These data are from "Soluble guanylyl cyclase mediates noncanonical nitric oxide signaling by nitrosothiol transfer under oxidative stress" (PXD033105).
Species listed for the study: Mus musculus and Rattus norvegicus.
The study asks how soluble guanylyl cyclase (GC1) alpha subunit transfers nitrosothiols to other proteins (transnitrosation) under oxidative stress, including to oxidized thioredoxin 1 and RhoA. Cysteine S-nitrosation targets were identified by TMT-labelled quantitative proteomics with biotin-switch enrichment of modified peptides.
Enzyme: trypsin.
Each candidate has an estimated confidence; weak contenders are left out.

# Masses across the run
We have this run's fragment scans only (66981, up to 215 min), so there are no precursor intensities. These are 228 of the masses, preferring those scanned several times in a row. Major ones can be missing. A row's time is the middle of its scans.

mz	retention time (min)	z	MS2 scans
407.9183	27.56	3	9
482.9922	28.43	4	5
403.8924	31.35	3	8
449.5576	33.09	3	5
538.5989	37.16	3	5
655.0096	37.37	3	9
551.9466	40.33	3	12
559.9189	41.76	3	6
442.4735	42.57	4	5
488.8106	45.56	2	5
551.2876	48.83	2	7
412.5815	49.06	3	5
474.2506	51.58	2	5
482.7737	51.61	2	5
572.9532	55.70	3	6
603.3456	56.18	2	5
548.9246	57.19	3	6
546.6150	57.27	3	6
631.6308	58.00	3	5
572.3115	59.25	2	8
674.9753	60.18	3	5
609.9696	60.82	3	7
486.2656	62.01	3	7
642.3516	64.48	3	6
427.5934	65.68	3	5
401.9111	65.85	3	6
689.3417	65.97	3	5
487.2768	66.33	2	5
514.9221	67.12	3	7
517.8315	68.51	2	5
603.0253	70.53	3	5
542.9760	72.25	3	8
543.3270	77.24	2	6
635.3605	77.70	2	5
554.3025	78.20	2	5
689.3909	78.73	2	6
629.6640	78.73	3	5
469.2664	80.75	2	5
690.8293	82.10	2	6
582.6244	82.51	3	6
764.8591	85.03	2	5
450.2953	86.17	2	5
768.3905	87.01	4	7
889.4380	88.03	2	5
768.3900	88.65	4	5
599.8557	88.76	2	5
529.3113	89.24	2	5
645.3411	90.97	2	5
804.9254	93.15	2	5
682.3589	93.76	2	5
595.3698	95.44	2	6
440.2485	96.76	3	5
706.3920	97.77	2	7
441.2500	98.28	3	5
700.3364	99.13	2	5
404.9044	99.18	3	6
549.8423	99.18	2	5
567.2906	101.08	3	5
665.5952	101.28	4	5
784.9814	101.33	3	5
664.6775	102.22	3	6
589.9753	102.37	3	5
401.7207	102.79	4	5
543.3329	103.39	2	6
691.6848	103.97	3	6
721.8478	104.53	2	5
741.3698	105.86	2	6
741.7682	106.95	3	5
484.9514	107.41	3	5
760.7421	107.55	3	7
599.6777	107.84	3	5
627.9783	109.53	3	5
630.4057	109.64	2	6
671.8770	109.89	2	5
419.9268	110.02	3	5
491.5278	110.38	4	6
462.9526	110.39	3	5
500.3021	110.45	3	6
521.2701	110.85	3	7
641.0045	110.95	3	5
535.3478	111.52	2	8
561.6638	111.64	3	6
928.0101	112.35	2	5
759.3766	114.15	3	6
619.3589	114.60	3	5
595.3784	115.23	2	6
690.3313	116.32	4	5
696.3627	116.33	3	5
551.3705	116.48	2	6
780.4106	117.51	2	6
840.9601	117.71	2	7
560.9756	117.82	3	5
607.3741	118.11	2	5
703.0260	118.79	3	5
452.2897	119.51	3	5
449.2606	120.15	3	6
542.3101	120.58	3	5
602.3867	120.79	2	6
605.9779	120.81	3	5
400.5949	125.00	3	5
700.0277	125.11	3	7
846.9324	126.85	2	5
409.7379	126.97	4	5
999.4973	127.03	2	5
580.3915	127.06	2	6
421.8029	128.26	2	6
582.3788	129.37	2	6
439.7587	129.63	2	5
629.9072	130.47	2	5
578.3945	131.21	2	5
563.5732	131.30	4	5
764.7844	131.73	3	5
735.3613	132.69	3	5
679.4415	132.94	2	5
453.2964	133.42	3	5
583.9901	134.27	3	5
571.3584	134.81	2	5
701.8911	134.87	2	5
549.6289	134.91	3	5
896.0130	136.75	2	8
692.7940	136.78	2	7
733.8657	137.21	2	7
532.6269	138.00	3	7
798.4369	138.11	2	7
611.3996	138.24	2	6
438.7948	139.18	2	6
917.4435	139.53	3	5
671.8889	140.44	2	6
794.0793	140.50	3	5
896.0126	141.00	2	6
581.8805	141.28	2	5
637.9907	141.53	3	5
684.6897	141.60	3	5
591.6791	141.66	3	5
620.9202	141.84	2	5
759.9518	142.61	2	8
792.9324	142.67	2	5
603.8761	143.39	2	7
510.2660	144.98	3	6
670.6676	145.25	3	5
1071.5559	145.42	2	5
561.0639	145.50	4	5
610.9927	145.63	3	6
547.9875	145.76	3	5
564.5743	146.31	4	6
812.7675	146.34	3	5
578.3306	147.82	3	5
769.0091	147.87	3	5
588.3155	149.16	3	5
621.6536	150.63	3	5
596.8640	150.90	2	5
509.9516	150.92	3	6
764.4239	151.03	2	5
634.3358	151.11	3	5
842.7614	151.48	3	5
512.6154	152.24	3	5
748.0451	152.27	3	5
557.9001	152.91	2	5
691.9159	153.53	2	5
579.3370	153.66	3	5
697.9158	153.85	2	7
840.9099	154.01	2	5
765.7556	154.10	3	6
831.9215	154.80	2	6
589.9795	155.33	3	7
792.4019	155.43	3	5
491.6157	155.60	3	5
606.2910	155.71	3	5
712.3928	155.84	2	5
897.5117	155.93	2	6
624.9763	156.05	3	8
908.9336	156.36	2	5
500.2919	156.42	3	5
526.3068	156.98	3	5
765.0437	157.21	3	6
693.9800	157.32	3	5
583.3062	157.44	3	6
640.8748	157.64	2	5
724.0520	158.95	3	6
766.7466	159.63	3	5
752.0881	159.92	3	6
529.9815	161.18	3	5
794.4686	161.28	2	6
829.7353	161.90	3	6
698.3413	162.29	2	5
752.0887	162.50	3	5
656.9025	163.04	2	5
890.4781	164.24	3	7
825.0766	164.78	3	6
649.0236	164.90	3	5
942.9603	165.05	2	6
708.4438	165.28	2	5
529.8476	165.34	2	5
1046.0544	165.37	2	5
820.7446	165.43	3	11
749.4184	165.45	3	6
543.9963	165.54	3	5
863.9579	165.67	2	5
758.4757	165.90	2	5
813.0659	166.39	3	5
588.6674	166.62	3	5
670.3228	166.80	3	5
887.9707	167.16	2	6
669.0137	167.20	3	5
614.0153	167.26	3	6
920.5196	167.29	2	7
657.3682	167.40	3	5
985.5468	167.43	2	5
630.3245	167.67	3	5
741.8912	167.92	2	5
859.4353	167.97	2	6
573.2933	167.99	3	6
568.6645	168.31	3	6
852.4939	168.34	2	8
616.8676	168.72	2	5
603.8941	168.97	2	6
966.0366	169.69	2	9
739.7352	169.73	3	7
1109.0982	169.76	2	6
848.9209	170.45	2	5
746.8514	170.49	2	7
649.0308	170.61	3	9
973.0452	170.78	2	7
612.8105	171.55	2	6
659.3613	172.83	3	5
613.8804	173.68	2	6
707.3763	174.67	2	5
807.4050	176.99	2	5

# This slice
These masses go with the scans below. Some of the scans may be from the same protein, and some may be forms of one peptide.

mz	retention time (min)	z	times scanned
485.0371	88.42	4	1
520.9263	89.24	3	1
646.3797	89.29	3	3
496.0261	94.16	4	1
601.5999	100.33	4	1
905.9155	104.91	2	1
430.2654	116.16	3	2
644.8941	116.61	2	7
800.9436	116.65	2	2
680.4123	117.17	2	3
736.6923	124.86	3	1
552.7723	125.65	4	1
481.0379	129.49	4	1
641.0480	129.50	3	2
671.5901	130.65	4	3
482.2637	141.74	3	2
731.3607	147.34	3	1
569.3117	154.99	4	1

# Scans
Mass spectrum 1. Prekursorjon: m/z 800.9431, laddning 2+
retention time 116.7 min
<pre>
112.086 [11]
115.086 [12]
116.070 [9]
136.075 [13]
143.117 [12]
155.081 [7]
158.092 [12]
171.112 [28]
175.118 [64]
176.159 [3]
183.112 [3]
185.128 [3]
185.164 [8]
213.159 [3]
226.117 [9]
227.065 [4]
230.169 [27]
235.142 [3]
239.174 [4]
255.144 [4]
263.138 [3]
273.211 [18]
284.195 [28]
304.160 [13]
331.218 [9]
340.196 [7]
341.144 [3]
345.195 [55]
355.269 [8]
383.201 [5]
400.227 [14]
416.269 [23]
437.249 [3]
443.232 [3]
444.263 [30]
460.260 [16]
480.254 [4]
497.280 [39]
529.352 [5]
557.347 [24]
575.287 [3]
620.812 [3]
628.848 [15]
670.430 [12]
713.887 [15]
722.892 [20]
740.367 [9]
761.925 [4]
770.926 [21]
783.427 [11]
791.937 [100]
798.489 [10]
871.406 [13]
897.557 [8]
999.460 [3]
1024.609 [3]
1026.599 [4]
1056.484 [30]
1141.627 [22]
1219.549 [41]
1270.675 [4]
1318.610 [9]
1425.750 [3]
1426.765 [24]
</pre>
Leading candidate: [+229.1629]-DVLLQVEDERR, probability 0.99
Protein: Myosin-9 (Myh9, Q62812, Rattus norvegicus)
Fragment matches: 112.086 (immonium R-NH3) | 158.092 (y1-NH3) | 175.118 (y1) | 185.164 (VL-CO internal) | 213.159 (VL internal) | 230.169 (tag ion) | 331.218 (y2) | 345.195 (b1) | 416.269 (a2) | 443.232 (y3-NH3) | 444.263 (b2) | 460.260 (y3) | 529.352 (a3) | 557.347 (b3) | 575.287 (y4) | 628.848 (y10 2+) | 670.430 (b4) | 713.887 (b10 2+) | 791.937 (precursor-H2O 2+) | 798.489 (b5) | 897.557 (b6) | 1026.599 (b7) | 1141.627 (b8) | 1270.675 (b9) | 1426.765 (b10)

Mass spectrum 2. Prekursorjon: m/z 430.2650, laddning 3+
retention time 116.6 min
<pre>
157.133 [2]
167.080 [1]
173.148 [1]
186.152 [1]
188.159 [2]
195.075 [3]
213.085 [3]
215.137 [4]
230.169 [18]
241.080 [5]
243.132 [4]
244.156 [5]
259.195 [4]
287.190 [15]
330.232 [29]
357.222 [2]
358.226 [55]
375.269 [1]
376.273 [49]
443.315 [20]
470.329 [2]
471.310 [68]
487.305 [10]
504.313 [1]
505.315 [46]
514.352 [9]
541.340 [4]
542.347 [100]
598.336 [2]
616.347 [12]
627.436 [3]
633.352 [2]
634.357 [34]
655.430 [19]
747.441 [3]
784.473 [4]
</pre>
Leading candidate: [+229.1629]-GALALEEK[+229.1629], probability 0.99
Protein: Myosin-9 (Myh9, Q62812, Rattus norvegicus)
Fragment matches: 215.137 (LE-CO internal) | 230.169 (tag ion) | 243.132 (LE internal) | 244.156 (y2-H2O 2+) | 259.195 (a1) | 287.190 (b1) | 330.232 (a2) | 358.226 (b2) | 376.273 (y1) | 443.315 (a3) | 471.310 (b3) | 487.305 (y2-H2O) | 505.315 (y2) | 514.352 (a4) | 542.347 (b4) | 616.347 (y3-H2O) | 627.436 (a5) | 634.357 (y3) | 655.430 (b5) | 747.441 (y4) | 784.473 (b6)

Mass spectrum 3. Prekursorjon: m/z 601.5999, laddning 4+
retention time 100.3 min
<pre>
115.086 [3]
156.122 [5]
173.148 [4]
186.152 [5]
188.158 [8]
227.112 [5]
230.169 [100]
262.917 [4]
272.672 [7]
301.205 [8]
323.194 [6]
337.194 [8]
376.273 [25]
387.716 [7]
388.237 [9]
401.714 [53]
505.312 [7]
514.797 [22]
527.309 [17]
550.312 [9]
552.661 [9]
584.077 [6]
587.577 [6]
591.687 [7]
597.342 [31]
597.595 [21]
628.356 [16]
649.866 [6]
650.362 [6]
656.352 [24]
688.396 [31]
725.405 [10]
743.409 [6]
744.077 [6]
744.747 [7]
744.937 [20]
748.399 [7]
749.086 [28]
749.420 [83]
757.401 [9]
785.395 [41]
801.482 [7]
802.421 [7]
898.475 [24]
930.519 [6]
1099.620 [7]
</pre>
Leading candidate: [+229.1629]-ASREEILAQAK[+229.1629]ENEK[+229.1629], probability 0.99
Protein: Myosin-9 (Myh9, Q62812, Rattus norvegicus)
Fragment matches: 230.169 (tag ion) | 272.672 (b3 2+) | 301.205 (b1) | 337.194 (b4 2+) | 376.273 (y1) | 388.237 (b2) | 401.714 (b5 2+) | 505.312 (y2) | 514.797 (b7 2+) | 527.309 (b3-NH3) | 550.312 (b8 2+) | 552.661 (b11 3+) | 597.342 (precursor-NH3 4+) | 597.595 (precursor-NH3 4+ iso1) | 649.866 (b10 2+) | 650.362 (b10 2+ iso1) | 656.352 (b4-NH3) | 688.396 (y8 2+) | 744.937 (y9 2+) | 748.399 (y4) | 785.395 (b5-NH3) | 801.482 (y10 2+) | 802.421 (b5) | 898.475 (b6-NH3) | 930.519 (y12 2+) | 1099.620 (b8)

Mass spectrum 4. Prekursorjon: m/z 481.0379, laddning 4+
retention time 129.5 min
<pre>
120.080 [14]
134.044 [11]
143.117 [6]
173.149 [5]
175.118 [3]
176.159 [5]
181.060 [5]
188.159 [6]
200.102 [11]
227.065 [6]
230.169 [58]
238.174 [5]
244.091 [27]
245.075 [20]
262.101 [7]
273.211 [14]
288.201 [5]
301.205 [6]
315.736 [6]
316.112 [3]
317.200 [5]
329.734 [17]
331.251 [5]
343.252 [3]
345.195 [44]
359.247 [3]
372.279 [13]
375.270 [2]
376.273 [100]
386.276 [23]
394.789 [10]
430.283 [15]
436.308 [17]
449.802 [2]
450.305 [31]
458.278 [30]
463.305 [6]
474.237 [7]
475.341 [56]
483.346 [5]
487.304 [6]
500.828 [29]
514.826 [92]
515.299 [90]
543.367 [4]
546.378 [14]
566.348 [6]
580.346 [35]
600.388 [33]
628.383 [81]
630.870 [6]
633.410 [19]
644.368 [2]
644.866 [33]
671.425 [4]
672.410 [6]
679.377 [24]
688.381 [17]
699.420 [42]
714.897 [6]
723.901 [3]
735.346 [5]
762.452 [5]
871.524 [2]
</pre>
Leading candidate: [+229.1629]-AK[+229.1629]LQEMESAVK[+229.1629], probability 0.99
Protein: Myosin-9 (Myh9, Q62812, Rattus norvegicus)
Fragment matches: 230.169 (tag ion) | 238.174 (y2 2+) | 273.211 (a1) | 301.205 (b1) | 329.734 (b2 2+) | 359.247 (y1-NH3) | 376.273 (y1) | 386.276 (b3 2+) | 450.305 (b4 2+) | 475.341 (y2) | 514.826 (b5 2+) | 546.378 (y3) | 580.346 (b6 2+) | 633.410 (y4) | 644.866 (b7 2+) | 679.377 (b8-H2O 2+) | 688.381 (b8 2+) | 714.897 (b9-H2O 2+) | 723.901 (b9 2+) | 762.452 (y5)

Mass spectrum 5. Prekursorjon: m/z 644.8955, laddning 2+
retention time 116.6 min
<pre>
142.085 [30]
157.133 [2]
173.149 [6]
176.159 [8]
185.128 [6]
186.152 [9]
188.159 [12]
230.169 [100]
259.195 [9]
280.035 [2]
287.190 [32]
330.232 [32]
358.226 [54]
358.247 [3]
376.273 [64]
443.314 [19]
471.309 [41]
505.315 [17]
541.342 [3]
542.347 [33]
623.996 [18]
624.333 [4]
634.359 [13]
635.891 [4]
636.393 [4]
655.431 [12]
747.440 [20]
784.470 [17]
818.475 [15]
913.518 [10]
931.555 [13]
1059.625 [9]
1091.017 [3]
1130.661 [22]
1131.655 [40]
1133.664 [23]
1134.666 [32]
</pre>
The same neutral mass as scan 2, at another charge and at about the same time. Shared peaks include scan 2's b3, b4, b5, b6, y1, y2, y3 and y4.
Leading candidate: [+229.1629]-GALALEEK[+229.1629], probability 0.99
Protein: Myosin-9 (Myh9, Q62812, Rattus norvegicus)
Fragment matches: 157.133 (AL-CO internal) | 185.128 (AL internal) | 230.169 (tag ion) | 259.195 (a1) | 287.190 (b1) | 330.232 (a2) | 358.226 (b2) | 376.273 (y1) | 443.314 (a3) | 471.309 (b3) | 505.315 (y2) | 542.347 (b4) | 634.359 (y3) | 635.891 (precursor-H2O 2+) | 636.393 (precursor-H2O 2+ iso1) | 655.431 (b5) | 747.440 (y4) | 784.470 (b6) | 818.475 (y5) | 913.518 (b7) | 931.555 (y6)

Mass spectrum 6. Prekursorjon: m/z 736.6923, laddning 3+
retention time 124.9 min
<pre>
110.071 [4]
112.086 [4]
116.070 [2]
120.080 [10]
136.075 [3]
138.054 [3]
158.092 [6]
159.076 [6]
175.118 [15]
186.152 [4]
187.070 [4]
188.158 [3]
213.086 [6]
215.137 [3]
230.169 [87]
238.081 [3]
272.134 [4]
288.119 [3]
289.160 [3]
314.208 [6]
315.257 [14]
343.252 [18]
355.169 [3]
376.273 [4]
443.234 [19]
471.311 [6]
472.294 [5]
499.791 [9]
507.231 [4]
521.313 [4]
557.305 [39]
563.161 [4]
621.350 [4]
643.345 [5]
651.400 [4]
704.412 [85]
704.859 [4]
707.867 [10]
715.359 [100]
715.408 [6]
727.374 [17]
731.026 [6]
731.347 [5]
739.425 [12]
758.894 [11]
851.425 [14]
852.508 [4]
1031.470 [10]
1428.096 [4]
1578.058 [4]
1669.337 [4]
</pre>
Leading candidate: [+229.1629]-LQRELEDATETADAM[+15.9949]NR, probability 0.99
Protein: Myosin-9 (Myh9, Q62812, Rattus norvegicus)
Fragment matches: 112.086 (immonium R-NH3) | 158.092 (y1-NH3) | 175.118 (y1) | 230.169 (tag ion) | 272.134 (y2-NH3) | 288.119 (DAT internal) | 289.160 (y2) | 314.208 (b3 2+) | 315.257 (a1) | 343.252 (b1) | 443.234 (y4-CH4SO) | 471.311 (b2) | 499.791 (b6 2+) | 507.231 (y4) | 557.305 (b7 2+) | 643.345 (b9 2+) | 707.867 (b10 2+) | 715.359 (precursor-CH4SO 3+) | 739.425 (b4-NH3) | 851.425 (b13 2+) | 852.508 (b5-NH3) | 1031.470 (y10-CH4SO)

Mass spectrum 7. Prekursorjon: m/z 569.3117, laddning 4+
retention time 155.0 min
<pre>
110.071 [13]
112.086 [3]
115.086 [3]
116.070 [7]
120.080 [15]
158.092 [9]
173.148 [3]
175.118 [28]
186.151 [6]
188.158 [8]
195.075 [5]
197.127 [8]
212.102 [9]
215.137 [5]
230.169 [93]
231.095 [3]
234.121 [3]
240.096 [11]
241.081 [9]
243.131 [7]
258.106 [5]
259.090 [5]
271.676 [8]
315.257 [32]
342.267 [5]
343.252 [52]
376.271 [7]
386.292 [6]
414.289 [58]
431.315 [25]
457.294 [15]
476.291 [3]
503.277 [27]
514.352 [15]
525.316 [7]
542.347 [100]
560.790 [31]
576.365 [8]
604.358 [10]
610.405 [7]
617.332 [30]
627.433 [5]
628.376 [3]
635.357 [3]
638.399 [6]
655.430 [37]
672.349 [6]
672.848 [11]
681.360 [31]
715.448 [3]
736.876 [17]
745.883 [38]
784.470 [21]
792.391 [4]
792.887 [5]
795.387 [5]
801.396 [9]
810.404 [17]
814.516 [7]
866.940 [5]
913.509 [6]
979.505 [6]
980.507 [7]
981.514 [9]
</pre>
Leading candidate: [+229.1629]-IAQLEEQLDNETK[+229.1629]ER, probability 0.99
Protein: Myosin-9 (Myh9, Q62812, Rattus norvegicus)
Fragment matches: 112.086 (immonium R-NH3) | 158.092 (y1-NH3) | 175.118 (y1) | 215.137 (LE-CO internal) | 230.169 (tag ion) | 231.095 (ET internal) | 240.096 (EQ-H2O internal) | 241.081 (EE-H2O internal) | 243.131 (LE internal) | 258.106 (EQ internal) | 259.090 (EE internal) | 315.257 (a1) | 343.252 (b1) | 386.292 (a2) | 414.289 (b2) | 503.277 (y6 2+) | 514.352 (a3) | 525.316 (b3-NH3) | 542.347 (b3) | 560.790 (y7 2+) | 617.332 (y8 2+) | 627.433 (a4) | 638.399 (b4-NH3) | 655.430 (b4) | 672.349 (y9-H2O 2+) | 672.848 (y9-NH3 2+) | 681.360 (y9 2+) | 736.876 (y10-H2O 2+) | 745.883 (y10 2+) | 784.470 (b5) | 801.396 (y11-H2O 2+) | 810.404 (y11 2+) | 866.940 (y12 2+) | 913.509 (b6)

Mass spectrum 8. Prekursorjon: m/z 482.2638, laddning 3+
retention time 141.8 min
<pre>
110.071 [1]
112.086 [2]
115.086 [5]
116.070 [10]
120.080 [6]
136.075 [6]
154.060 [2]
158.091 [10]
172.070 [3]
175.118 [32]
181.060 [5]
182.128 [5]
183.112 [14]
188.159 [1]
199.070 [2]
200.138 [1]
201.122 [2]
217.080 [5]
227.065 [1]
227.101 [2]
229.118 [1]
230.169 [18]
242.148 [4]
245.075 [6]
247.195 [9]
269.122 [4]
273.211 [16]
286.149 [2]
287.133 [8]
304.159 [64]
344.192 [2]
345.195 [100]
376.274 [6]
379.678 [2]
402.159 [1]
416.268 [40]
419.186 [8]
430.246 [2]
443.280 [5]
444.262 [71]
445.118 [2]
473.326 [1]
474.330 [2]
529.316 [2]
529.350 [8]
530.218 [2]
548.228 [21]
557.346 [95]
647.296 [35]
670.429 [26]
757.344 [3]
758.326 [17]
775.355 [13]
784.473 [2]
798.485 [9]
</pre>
Relative to scan 1, the neutral mass is about 156.10 Da lighter. Recurring here: scan 1's b1, b2, b3, b4, b5 and y1. Moved by the same mass: that scan's y3 to 304.159 (y2 here), y4 to 419.186 (y3 here).
Leading candidate: [+229.1629]-DVLLQVEDER, probability 0.99
Protein: Myosin-9 (Myh9, Q62812, Rattus norvegicus)
Fragment matches: 112.086 (immonium R-NH3) | 158.091 (y1-NH3) | 175.118 (y1) | 201.122 (VE-CO internal) | 217.080 (ED-CO internal) | 227.065 (ED-H2O internal) | 229.118 (VE internal) | 230.169 (tag ion) | 242.148 (LQ internal) | 245.075 (ED internal) | 286.149 (y2-H2O) | 287.133 (y2-NH3) | 304.159 (y2) | 345.195 (b1) | 402.159 (y3-NH3) | 416.268 (a2) | 419.186 (y3) | 444.262 (b2) | 529.350 (a3) | 530.218 (y4-H2O) | 548.228 (y4) | 557.346 (b3) | 647.296 (y5) | 670.429 (b4) | 757.344 (y6-H2O) | 758.326 (y6-NH3) | 775.355 (y6) | 798.485 (b5)

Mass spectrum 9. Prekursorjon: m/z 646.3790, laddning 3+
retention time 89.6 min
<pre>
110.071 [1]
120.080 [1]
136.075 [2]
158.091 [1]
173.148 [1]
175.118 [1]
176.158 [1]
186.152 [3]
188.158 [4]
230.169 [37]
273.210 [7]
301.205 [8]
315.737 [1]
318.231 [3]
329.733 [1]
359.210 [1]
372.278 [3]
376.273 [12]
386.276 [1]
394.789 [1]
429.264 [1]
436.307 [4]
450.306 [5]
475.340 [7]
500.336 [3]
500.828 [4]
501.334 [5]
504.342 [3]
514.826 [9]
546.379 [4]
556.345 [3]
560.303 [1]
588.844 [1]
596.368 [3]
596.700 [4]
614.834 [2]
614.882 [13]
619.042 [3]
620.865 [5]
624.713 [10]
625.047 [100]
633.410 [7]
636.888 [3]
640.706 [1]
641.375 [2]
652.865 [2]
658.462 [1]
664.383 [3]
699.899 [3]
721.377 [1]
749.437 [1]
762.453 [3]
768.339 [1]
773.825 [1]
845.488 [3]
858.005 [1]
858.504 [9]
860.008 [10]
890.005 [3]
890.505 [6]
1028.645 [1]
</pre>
Compared with scan 4, this peptide measures about 15.99 Da heavier. Shared peaks include that scan's b3 2+, b4 2+, b5 2+, y1, y2, y3, y4 and y5. Moved by the same mass, divided by the ion's charge: scan 4's b7 2+ to 652.865.
Leading candidate: [+229.1629]-AK[+229.1629]LQEM[+15.9949]ESAVK[+229.1629], probability 0.99
Protein: Myosin-9 (Myh9, Q62812, Rattus norvegicus)
Fragment matches: 230.169 (tag ion) | 273.210 (a1) | 301.205 (b1) | 329.733 (b2 2+) | 376.273 (y1) | 386.276 (b3 2+) | 450.306 (b4 2+) | 475.340 (y2) | 514.826 (b5 2+) | 546.379 (y3) | 625.047 (precursor-CH4SO 3+) | 633.410 (y4) | 640.706 (precursor-NH3 3+) | 652.865 (b7 2+) | 658.462 (b2) | 762.453 (y5) | 845.488 (y6-CH4SO) | 1028.645 (b5)

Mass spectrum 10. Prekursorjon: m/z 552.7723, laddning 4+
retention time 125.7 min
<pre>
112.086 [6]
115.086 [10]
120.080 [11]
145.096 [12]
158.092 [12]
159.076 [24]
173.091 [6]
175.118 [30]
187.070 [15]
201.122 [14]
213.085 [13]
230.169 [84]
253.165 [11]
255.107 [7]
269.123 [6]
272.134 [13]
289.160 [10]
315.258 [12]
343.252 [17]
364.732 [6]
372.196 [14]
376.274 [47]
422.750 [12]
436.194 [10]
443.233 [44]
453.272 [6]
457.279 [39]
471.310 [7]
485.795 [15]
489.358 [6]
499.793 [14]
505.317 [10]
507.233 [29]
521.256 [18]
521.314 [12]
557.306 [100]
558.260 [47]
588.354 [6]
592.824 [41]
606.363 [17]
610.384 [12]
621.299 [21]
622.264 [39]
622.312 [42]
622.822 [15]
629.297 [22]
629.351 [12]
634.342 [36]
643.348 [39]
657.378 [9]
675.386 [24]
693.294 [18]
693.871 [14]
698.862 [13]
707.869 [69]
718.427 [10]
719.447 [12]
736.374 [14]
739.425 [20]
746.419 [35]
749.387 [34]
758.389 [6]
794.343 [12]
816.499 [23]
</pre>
Same neutral mass as scan 6, in a different charge state. Recurring here: scan 6's b2, b6 2+, b7 2+, b9 2+, b10 2+, y1, y2 and y4.
Leading candidate: [+229.1629]-LQRELEDATETADAM[+15.9949]NR, probability 0.99
Protein: Myosin-9 (Myh9, Q62812, Rattus norvegicus)
Fragment matches: 112.086 (immonium R-NH3) | 145.096 (AT-CO internal) | 158.092 (y1-NH3) | 159.076 (DA-CO internal) | 173.091 (AT internal) | 175.118 (y1) | 187.070 (DA internal) | 230.169 (tag ion) | 272.134 (y2-NH3) | 289.160 (y2) | 315.258 (a1) | 343.252 (b1) | 372.196 (y3-CH4SO) | 436.194 (y3) | 443.233 (y4-CH4SO) | 471.310 (b2) | 499.793 (b6 2+) | 507.233 (y4) | 557.306 (b7 2+) | 558.260 (y5-CH4SO) | 592.824 (b8 2+) | 610.384 (b3-NH3) | 622.264 (y5) | 629.297 (y6-CH4SO) | 634.342 (b9-H2O 2+) | 643.348 (b9 2+) | 693.294 (y6) | 698.862 (b10-H2O 2+) | 707.869 (b10 2+) | 739.425 (b4-NH3) | 749.387 (b11-H2O 2+) | 758.389 (b11 2+) | 794.343 (y7)

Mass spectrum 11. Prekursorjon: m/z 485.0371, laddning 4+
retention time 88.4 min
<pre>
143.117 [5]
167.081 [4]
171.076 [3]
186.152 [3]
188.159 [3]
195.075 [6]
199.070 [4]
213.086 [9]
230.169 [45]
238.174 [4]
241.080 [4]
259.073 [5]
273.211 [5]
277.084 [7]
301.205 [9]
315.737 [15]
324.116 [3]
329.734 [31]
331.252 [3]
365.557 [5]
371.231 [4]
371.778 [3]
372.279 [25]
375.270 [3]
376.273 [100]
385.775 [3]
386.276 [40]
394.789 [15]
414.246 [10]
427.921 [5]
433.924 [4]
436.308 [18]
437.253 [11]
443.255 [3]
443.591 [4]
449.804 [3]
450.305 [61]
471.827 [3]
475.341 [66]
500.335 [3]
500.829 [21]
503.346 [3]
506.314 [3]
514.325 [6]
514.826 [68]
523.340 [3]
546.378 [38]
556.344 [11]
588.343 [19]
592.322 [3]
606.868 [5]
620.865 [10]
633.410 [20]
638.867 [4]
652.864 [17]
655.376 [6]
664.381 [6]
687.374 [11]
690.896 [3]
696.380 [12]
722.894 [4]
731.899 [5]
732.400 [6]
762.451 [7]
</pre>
The same neutral mass as scan 9, in a different charge state. The peaks in common include scan 9's b4 2+, b5 2+, b7 2+, y1, y2, y3, y4 and y5.
Leading candidate: [+229.1629]-AK[+229.1629]LQEM[+15.9949]ESAVK[+229.1629], probability 0.99
Protein: Myosin-9 (Myh9, Q62812, Rattus norvegicus)
Fragment matches: 230.169 (tag ion) | 238.174 (y2 2+) | 259.073 (EM[+15.9949]-H2O internal) | 273.211 (a1) | 277.084 (EM[+15.9949] internal) | 301.205 (b1) | 329.734 (b2 2+) | 376.273 (y1) | 386.276 (b3 2+) | 450.305 (b4 2+) | 475.341 (y2) | 506.314 (b5-NH3 2+) | 514.826 (b5 2+) | 546.378 (y3) | 588.343 (b6 2+) | 633.410 (y4) | 652.864 (b7 2+) | 687.374 (b8-H2O 2+) | 696.380 (b8 2+) | 722.894 (b9-H2O 2+) | 731.899 (b9 2+) | 732.400 (b9 2+ iso1) | 762.451 (y5)

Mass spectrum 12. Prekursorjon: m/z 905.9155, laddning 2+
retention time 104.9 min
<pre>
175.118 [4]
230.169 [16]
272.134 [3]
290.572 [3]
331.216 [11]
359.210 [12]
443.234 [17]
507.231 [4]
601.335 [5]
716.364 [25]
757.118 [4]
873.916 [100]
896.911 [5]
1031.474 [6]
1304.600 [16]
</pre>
Leading candidate: [+229.1629]-ELEDATETADAM[+15.9949]NR, probability 0.90
Protein: Myosin-9 (Myh9, Q62812, Rattus norvegicus)
Fragment matches: 175.118 (y1) | 230.169 (tag ion) | 272.134 (y2-NH3) | 331.216 (a1) | 359.210 (b1) | 443.234 (y4-CH4SO) | 507.231 (y4) | 601.335 (b3) | 716.364 (b4) | 873.916 (precursor-CH4SO 2+) | 896.911 (precursor-H2O 2+) | 1031.474 (y10-CH4SO) | 1304.600 (b10)

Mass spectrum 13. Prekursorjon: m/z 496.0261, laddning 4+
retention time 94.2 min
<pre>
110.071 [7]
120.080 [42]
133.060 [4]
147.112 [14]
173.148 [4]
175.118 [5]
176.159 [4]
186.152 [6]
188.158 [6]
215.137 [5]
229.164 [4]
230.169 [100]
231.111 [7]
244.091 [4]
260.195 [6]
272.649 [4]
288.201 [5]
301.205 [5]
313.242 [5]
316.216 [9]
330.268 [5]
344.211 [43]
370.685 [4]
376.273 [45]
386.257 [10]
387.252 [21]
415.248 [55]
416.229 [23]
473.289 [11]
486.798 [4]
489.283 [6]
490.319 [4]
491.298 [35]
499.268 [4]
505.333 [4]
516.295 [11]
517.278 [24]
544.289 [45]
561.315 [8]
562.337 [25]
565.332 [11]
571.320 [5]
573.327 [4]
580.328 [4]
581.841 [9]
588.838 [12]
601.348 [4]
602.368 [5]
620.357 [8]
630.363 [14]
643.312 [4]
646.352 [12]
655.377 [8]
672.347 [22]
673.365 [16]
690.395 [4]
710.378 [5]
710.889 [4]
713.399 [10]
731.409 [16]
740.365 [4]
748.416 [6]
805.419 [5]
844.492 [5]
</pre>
Leading candidate: [+229.1629]-NAEQFK[+229.1629]DQADK[+229.1629], probability 0.99
Protein: Myosin-9 (Myh9, Q62812, Rattus norvegicus)
Fragment matches: 120.080 (immonium F) | 230.169 (tag ion) | 244.091 (DQ internal) | 316.216 (a1) | 344.211 (b1) | 376.273 (y1) | 387.252 (a2) | 415.248 (b2) | 473.289 (y2-H2O) | 491.298 (y2) | 505.333 (FK[+229.1629] internal) | 516.295 (a3) | 544.289 (b3) | 562.337 (y3) | 573.327 (y6-NH3 2+) | 580.328 (b6-NH3 2+) | 581.841 (y6 2+) | 588.838 (b6 2+) | 601.348 (K[+229.1629]DQ internal) | 620.357 (FK[+229.1629]D internal) | 646.352 (b7 2+) | 655.377 (y7 2+) | 672.347 (b4) | 673.365 (y4-NH3) | 690.395 (y4) | 710.378 (b8 2+) | 710.889 (y8-NH3 2+) | 748.416 (QFK[+229.1629]D internal) | 805.419 (y5)

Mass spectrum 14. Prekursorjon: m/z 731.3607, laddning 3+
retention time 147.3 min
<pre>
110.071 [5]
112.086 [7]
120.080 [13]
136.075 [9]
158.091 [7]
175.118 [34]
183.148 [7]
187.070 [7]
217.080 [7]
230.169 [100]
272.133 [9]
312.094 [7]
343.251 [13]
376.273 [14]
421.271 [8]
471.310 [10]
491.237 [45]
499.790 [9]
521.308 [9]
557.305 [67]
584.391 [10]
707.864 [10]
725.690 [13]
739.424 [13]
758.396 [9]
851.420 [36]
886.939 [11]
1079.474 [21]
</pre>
Against scan 6, the neutral mass is about 15.99 Da lighter. Shared peaks include scan 6's b1, b2, b6 2+, b7 2+, b10 2+, b13 2+ and y1. Moved by the same mass: scan 6's y4 to 491.237.
Leading candidate: [+229.1629]-LQRELEDATETADAMNR, probability 0.99
Protein: Myosin-9 (Myh9, Q62812, Rattus norvegicus)
Fragment matches: 112.086 (immonium R-NH3) | 158.091 (y1-NH3) | 175.118 (y1) | 187.070 (DA internal) | 230.169 (tag ion) | 272.133 (y2-NH3) | 343.251 (b1) | 471.310 (b2) | 491.237 (y4) | 499.790 (b6 2+) | 557.305 (b7 2+) | 707.864 (b10 2+) | 725.690 (precursor-NH3 3+) | 739.424 (b4-NH3) | 758.396 (b11 2+) | 851.420 (b13 2+) | 886.939 (b14 2+) | 1079.474 (y10)

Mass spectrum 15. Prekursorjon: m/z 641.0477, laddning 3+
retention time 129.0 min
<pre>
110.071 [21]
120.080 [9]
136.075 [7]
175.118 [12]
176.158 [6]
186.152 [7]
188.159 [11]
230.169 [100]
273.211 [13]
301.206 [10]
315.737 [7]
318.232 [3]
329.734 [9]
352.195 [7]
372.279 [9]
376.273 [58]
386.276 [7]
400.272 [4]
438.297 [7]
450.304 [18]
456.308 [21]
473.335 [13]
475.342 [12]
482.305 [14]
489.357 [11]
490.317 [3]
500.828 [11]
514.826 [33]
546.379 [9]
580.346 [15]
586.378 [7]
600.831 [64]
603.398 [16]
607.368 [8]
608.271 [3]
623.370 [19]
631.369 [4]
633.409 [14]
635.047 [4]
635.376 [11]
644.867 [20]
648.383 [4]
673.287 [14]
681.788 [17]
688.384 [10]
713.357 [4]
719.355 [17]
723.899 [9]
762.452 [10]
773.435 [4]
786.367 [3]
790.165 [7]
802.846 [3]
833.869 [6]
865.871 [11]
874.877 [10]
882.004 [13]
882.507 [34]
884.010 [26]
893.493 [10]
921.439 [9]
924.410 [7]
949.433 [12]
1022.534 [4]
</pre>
Same neutral mass as scan 4, in a different charge state and at about the same time. Shared peaks include that scan's b7 2+, b8 2+, b9 2+, y1, y2, y3, y4 and y5.
Leading candidate: [+229.1629]-AK[+229.1629]LQEMESAVK[+229.1629], probability 0.99
Protein: Myosin-9 (Myh9, Q62812, Rattus norvegicus)
Fragment matches: 230.169 (tag ion) | 273.211 (a1) | 301.206 (b1) | 329.734 (b2 2+) | 376.273 (y1) | 386.276 (b3 2+) | 450.304 (b4 2+) | 475.342 (y2) | 514.826 (b5 2+) | 546.379 (y3) | 580.346 (b6 2+) | 633.409 (y4) | 635.047 (precursor-H2O 3+) | 635.376 (precursor-NH3 3+) | 644.867 (b7 2+) | 688.384 (b8 2+) | 723.899 (b9 2+) | 762.452 (y5) | 773.435 (b10 2+) | 893.493 (y6) | 1022.534 (y7)

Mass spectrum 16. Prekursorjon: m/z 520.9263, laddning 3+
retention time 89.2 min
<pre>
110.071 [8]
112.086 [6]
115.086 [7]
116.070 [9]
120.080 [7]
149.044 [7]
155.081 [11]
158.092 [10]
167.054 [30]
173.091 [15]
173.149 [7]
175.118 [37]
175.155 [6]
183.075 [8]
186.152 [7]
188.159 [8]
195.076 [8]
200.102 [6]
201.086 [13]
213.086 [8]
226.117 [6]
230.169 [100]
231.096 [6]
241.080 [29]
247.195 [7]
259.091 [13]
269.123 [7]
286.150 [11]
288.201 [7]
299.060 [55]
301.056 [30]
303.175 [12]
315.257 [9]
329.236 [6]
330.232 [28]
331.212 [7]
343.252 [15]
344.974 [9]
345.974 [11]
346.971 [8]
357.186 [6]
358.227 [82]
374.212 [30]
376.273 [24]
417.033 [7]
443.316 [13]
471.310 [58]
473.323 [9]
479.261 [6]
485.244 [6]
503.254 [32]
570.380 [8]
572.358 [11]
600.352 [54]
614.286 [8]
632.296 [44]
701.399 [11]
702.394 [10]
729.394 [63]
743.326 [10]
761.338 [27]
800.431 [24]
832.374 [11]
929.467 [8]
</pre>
Leading candidate: [+229.1629]-QLEEAEEEAQR, probability 0.99
Protein: Myosin-9 (Myh9, Q62812, Rattus norvegicus)
Fragment matches: 112.086 (immonium R-NH3) | 158.092 (y1-NH3) | 173.091 (EA-CO internal) | 175.118 (y1) | 183.075 (EA-H2O internal) | 200.102 (AQ internal) | 201.086 (EA internal) | 230.169 (tag ion) | 231.096 (EE-CO internal) | 241.080 (EE-H2O internal) | 259.091 (EE internal) | 286.150 (y2-NH3) | 303.175 (y2) | 330.232 (a1) | 357.186 (y3-NH3) | 358.227 (b1) | 374.212 (y3) | 443.316 (a2) | 471.310 (b2) | 485.244 (y4-H2O) | 503.254 (y4) | 572.358 (a3) | 600.352 (b3) | 614.286 (y5-H2O) | 632.296 (y5) | 701.399 (a4) | 729.394 (b4) | 743.326 (y6-H2O) | 761.338 (y6) | 800.431 (b5) | 832.374 (y7) | 929.467 (b6)

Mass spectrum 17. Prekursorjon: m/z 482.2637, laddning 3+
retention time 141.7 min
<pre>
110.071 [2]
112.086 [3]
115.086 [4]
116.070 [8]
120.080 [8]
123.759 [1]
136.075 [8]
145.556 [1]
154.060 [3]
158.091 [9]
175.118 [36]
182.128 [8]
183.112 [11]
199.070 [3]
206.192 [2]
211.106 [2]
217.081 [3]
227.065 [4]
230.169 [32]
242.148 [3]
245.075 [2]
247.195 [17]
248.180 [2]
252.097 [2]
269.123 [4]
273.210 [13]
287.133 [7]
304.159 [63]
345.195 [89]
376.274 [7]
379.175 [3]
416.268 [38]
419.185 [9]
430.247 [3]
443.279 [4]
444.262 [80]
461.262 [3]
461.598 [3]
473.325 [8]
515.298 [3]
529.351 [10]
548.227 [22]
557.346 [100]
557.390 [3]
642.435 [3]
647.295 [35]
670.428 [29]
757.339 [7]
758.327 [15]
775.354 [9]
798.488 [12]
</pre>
Same precursor as scan 8 and at about the same time. The peaks in common include scan 8's b4, b5, y1, y2, y3, y4, y5 and y6.
Leading candidate: [+229.1629]-DVLLQVEDER, probability 0.99
Protein: Myosin-9 (Myh9, Q62812, Rattus norvegicus)
Fragment matches: 112.086 (immonium R-NH3) | 158.091 (y1-NH3) | 175.118 (y1) | 217.081 (ED-CO internal) | 227.065 (ED-H2O internal) | 230.169 (tag ion) | 242.148 (LQ internal) | 245.075 (ED internal) | 287.133 (y2-NH3) | 304.159 (y2) | 345.195 (b1) | 379.175 (y6-H2O 2+) | 416.268 (a2) | 419.185 (y3) | 444.262 (b2) | 529.351 (a3) | 548.227 (y4) | 557.346 (b3) | 642.435 (a4) | 647.295 (y5) | 670.428 (b4) | 757.339 (y6-H2O) | 758.327 (y6-NH3) | 775.354 (y6) | 798.488 (b5)

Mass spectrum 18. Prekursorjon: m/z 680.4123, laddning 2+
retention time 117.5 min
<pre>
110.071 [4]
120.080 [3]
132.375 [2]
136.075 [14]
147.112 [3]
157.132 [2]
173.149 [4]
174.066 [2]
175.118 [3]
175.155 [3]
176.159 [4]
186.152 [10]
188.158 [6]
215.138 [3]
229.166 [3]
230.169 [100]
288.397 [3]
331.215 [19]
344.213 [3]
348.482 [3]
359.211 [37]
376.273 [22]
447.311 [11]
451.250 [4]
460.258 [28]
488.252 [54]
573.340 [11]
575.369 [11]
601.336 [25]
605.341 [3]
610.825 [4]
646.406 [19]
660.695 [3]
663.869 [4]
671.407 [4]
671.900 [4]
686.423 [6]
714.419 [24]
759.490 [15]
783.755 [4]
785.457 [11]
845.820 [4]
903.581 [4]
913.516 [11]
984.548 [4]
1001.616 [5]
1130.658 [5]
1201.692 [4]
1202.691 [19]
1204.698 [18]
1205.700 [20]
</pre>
Leading candidate: [+229.1629]-EEILAQAK[+229.1629], probability 0.99
Protein: Myosin-9 (Myh9, Q62812, Rattus norvegicus)
Fragment matches: 230.169 (tag ion) | 331.215 (a1) | 359.211 (b1) | 376.273 (y1) | 447.311 (y2) | 460.258 (a2) | 488.252 (b2) | 573.340 (a3) | 575.369 (y3) | 601.336 (b3) | 646.406 (y4) | 671.407 (precursor-H2O 2+) | 671.900 (precursor-NH3 2+) | 686.423 (a4) | 714.419 (b4) | 759.490 (y5) | 785.457 (b5) | 913.516 (b6) | 984.548 (b7) | 1001.616 (y7)

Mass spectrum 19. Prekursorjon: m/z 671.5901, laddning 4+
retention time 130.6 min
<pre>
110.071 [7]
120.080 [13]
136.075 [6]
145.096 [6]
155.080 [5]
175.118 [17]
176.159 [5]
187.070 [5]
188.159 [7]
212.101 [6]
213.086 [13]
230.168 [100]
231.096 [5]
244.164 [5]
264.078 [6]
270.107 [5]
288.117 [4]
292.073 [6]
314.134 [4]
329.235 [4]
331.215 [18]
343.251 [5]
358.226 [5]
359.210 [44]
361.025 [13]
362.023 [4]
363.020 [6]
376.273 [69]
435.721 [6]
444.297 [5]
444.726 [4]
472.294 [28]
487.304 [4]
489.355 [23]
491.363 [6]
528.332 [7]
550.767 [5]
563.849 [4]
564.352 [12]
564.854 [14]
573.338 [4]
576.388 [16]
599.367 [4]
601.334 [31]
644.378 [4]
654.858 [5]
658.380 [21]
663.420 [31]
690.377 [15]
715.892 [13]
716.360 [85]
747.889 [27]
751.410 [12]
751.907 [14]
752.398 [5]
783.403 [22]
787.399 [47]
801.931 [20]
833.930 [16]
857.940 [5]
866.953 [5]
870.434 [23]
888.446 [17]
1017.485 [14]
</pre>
Relative to scan 12, the neutral mass is about 872.51 Da heavier. Recurring here: scan 12's b1, b3 and b4.
Leading candidate: [+229.1629]-ELEDATETADAM[+15.9949]NREVSSLK[+229.1629], probability 0.99
Protein: Myosin-9 (Myh9, Q62812, Rattus norvegicus)
Fragment matches: 187.070 (DA internal) | 213.086 (TE-H2O internal) | 230.168 (tag ion) | 231.096 (TE internal) | 270.107 (DAT-H2O internal) | 288.117 (DAT internal) | 331.215 (a1) | 359.210 (b1) | 376.273 (y1) | 444.297 (a2) | 472.294 (b2) | 489.355 (y2) | 573.338 (a3) | 576.388 (y3) | 601.334 (b3) | 654.858 (y9 2+) | 658.380 (y10-CH4SO 2+) | 663.420 (y4) | 690.377 (y10 2+) | 715.892 (y11-CH4SO 2+) | 716.360 (b4) | 747.889 (y11 2+) | 751.410 (y12-CH4SO 2+) | 751.907 (y12-CH4SO 2+ iso1) | 783.403 (y12 2+) | 787.399 (b5) | 801.931 (y13-CH4SO 2+) | 833.930 (y13 2+) | 870.434 (b6-H2O) | 888.446 (b6) | 1017.485 (b7)

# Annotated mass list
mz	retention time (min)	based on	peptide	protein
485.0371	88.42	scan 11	[+229.1629]-AK[+229.1629]LQEM[+15.9949]ESAVK[+229.1629]	Myh9
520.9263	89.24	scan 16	[+229.1629]-QLEEAEEEAQR	Myh9
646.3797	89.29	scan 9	[+229.1629]-AK[+229.1629]LQEM[+15.9949]ESAVK[+229.1629]	Myh9
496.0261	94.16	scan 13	[+229.1629]-NAEQFK[+229.1629]DQADK[+229.1629]	Myh9
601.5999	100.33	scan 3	[+229.1629]-ASREEILAQAK[+229.1629]ENEK[+229.1629]	Myh9
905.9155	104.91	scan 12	[+229.1629]-ELEDATETADAM[+15.9949]NR	Myh9
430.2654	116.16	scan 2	[+229.1629]-GALALEEK[+229.1629]	Myh9
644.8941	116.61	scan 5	[+229.1629]-GALALEEK[+229.1629]	Myh9
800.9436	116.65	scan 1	[+229.1629]-DVLLQVEDERR	Myh9
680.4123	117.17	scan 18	[+229.1629]-EEILAQAK[+229.1629]	Myh9
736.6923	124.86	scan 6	[+229.1629]-LQRELEDATETADAM[+15.9949]NR	Myh9
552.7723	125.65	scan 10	[+229.1629]-LQRELEDATETADAM[+15.9949]NR	Myh9
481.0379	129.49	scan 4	[+229.1629]-AK[+229.1629]LQEMESAVK[+229.1629]	Myh9
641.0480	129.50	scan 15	[+229.1629]-AK[+229.1629]LQEMESAVK[+229.1629]	Myh9
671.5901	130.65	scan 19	[+229.1629]-ELEDATETADAM[+15.9949]NREVSSLK[+229.1629]	Myh9
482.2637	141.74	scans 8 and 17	[+229.1629]-DVLLQVEDER	Myh9
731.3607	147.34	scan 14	[+229.1629]-LQRELEDATETADAMNR	Myh9
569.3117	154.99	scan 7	[+229.1629]-IAQLEEQLDNETK[+229.1629]ER	Myh9

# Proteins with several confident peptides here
- Scans 1, 2, 3, 4, 5, 6, 7, 8, 9, 10, 11, 12, 13, 14, 15, 16, 17, 18 and 19: 12 peptides of Myosin-9 (Myh9, Q62812, Rattus norvegicus). These scans cover residues 1660-1674, 1718-1725, 1793-1803, 1817-1831, 1847-1868, 1879-1889 and 1897-1919 of its 1961 residues.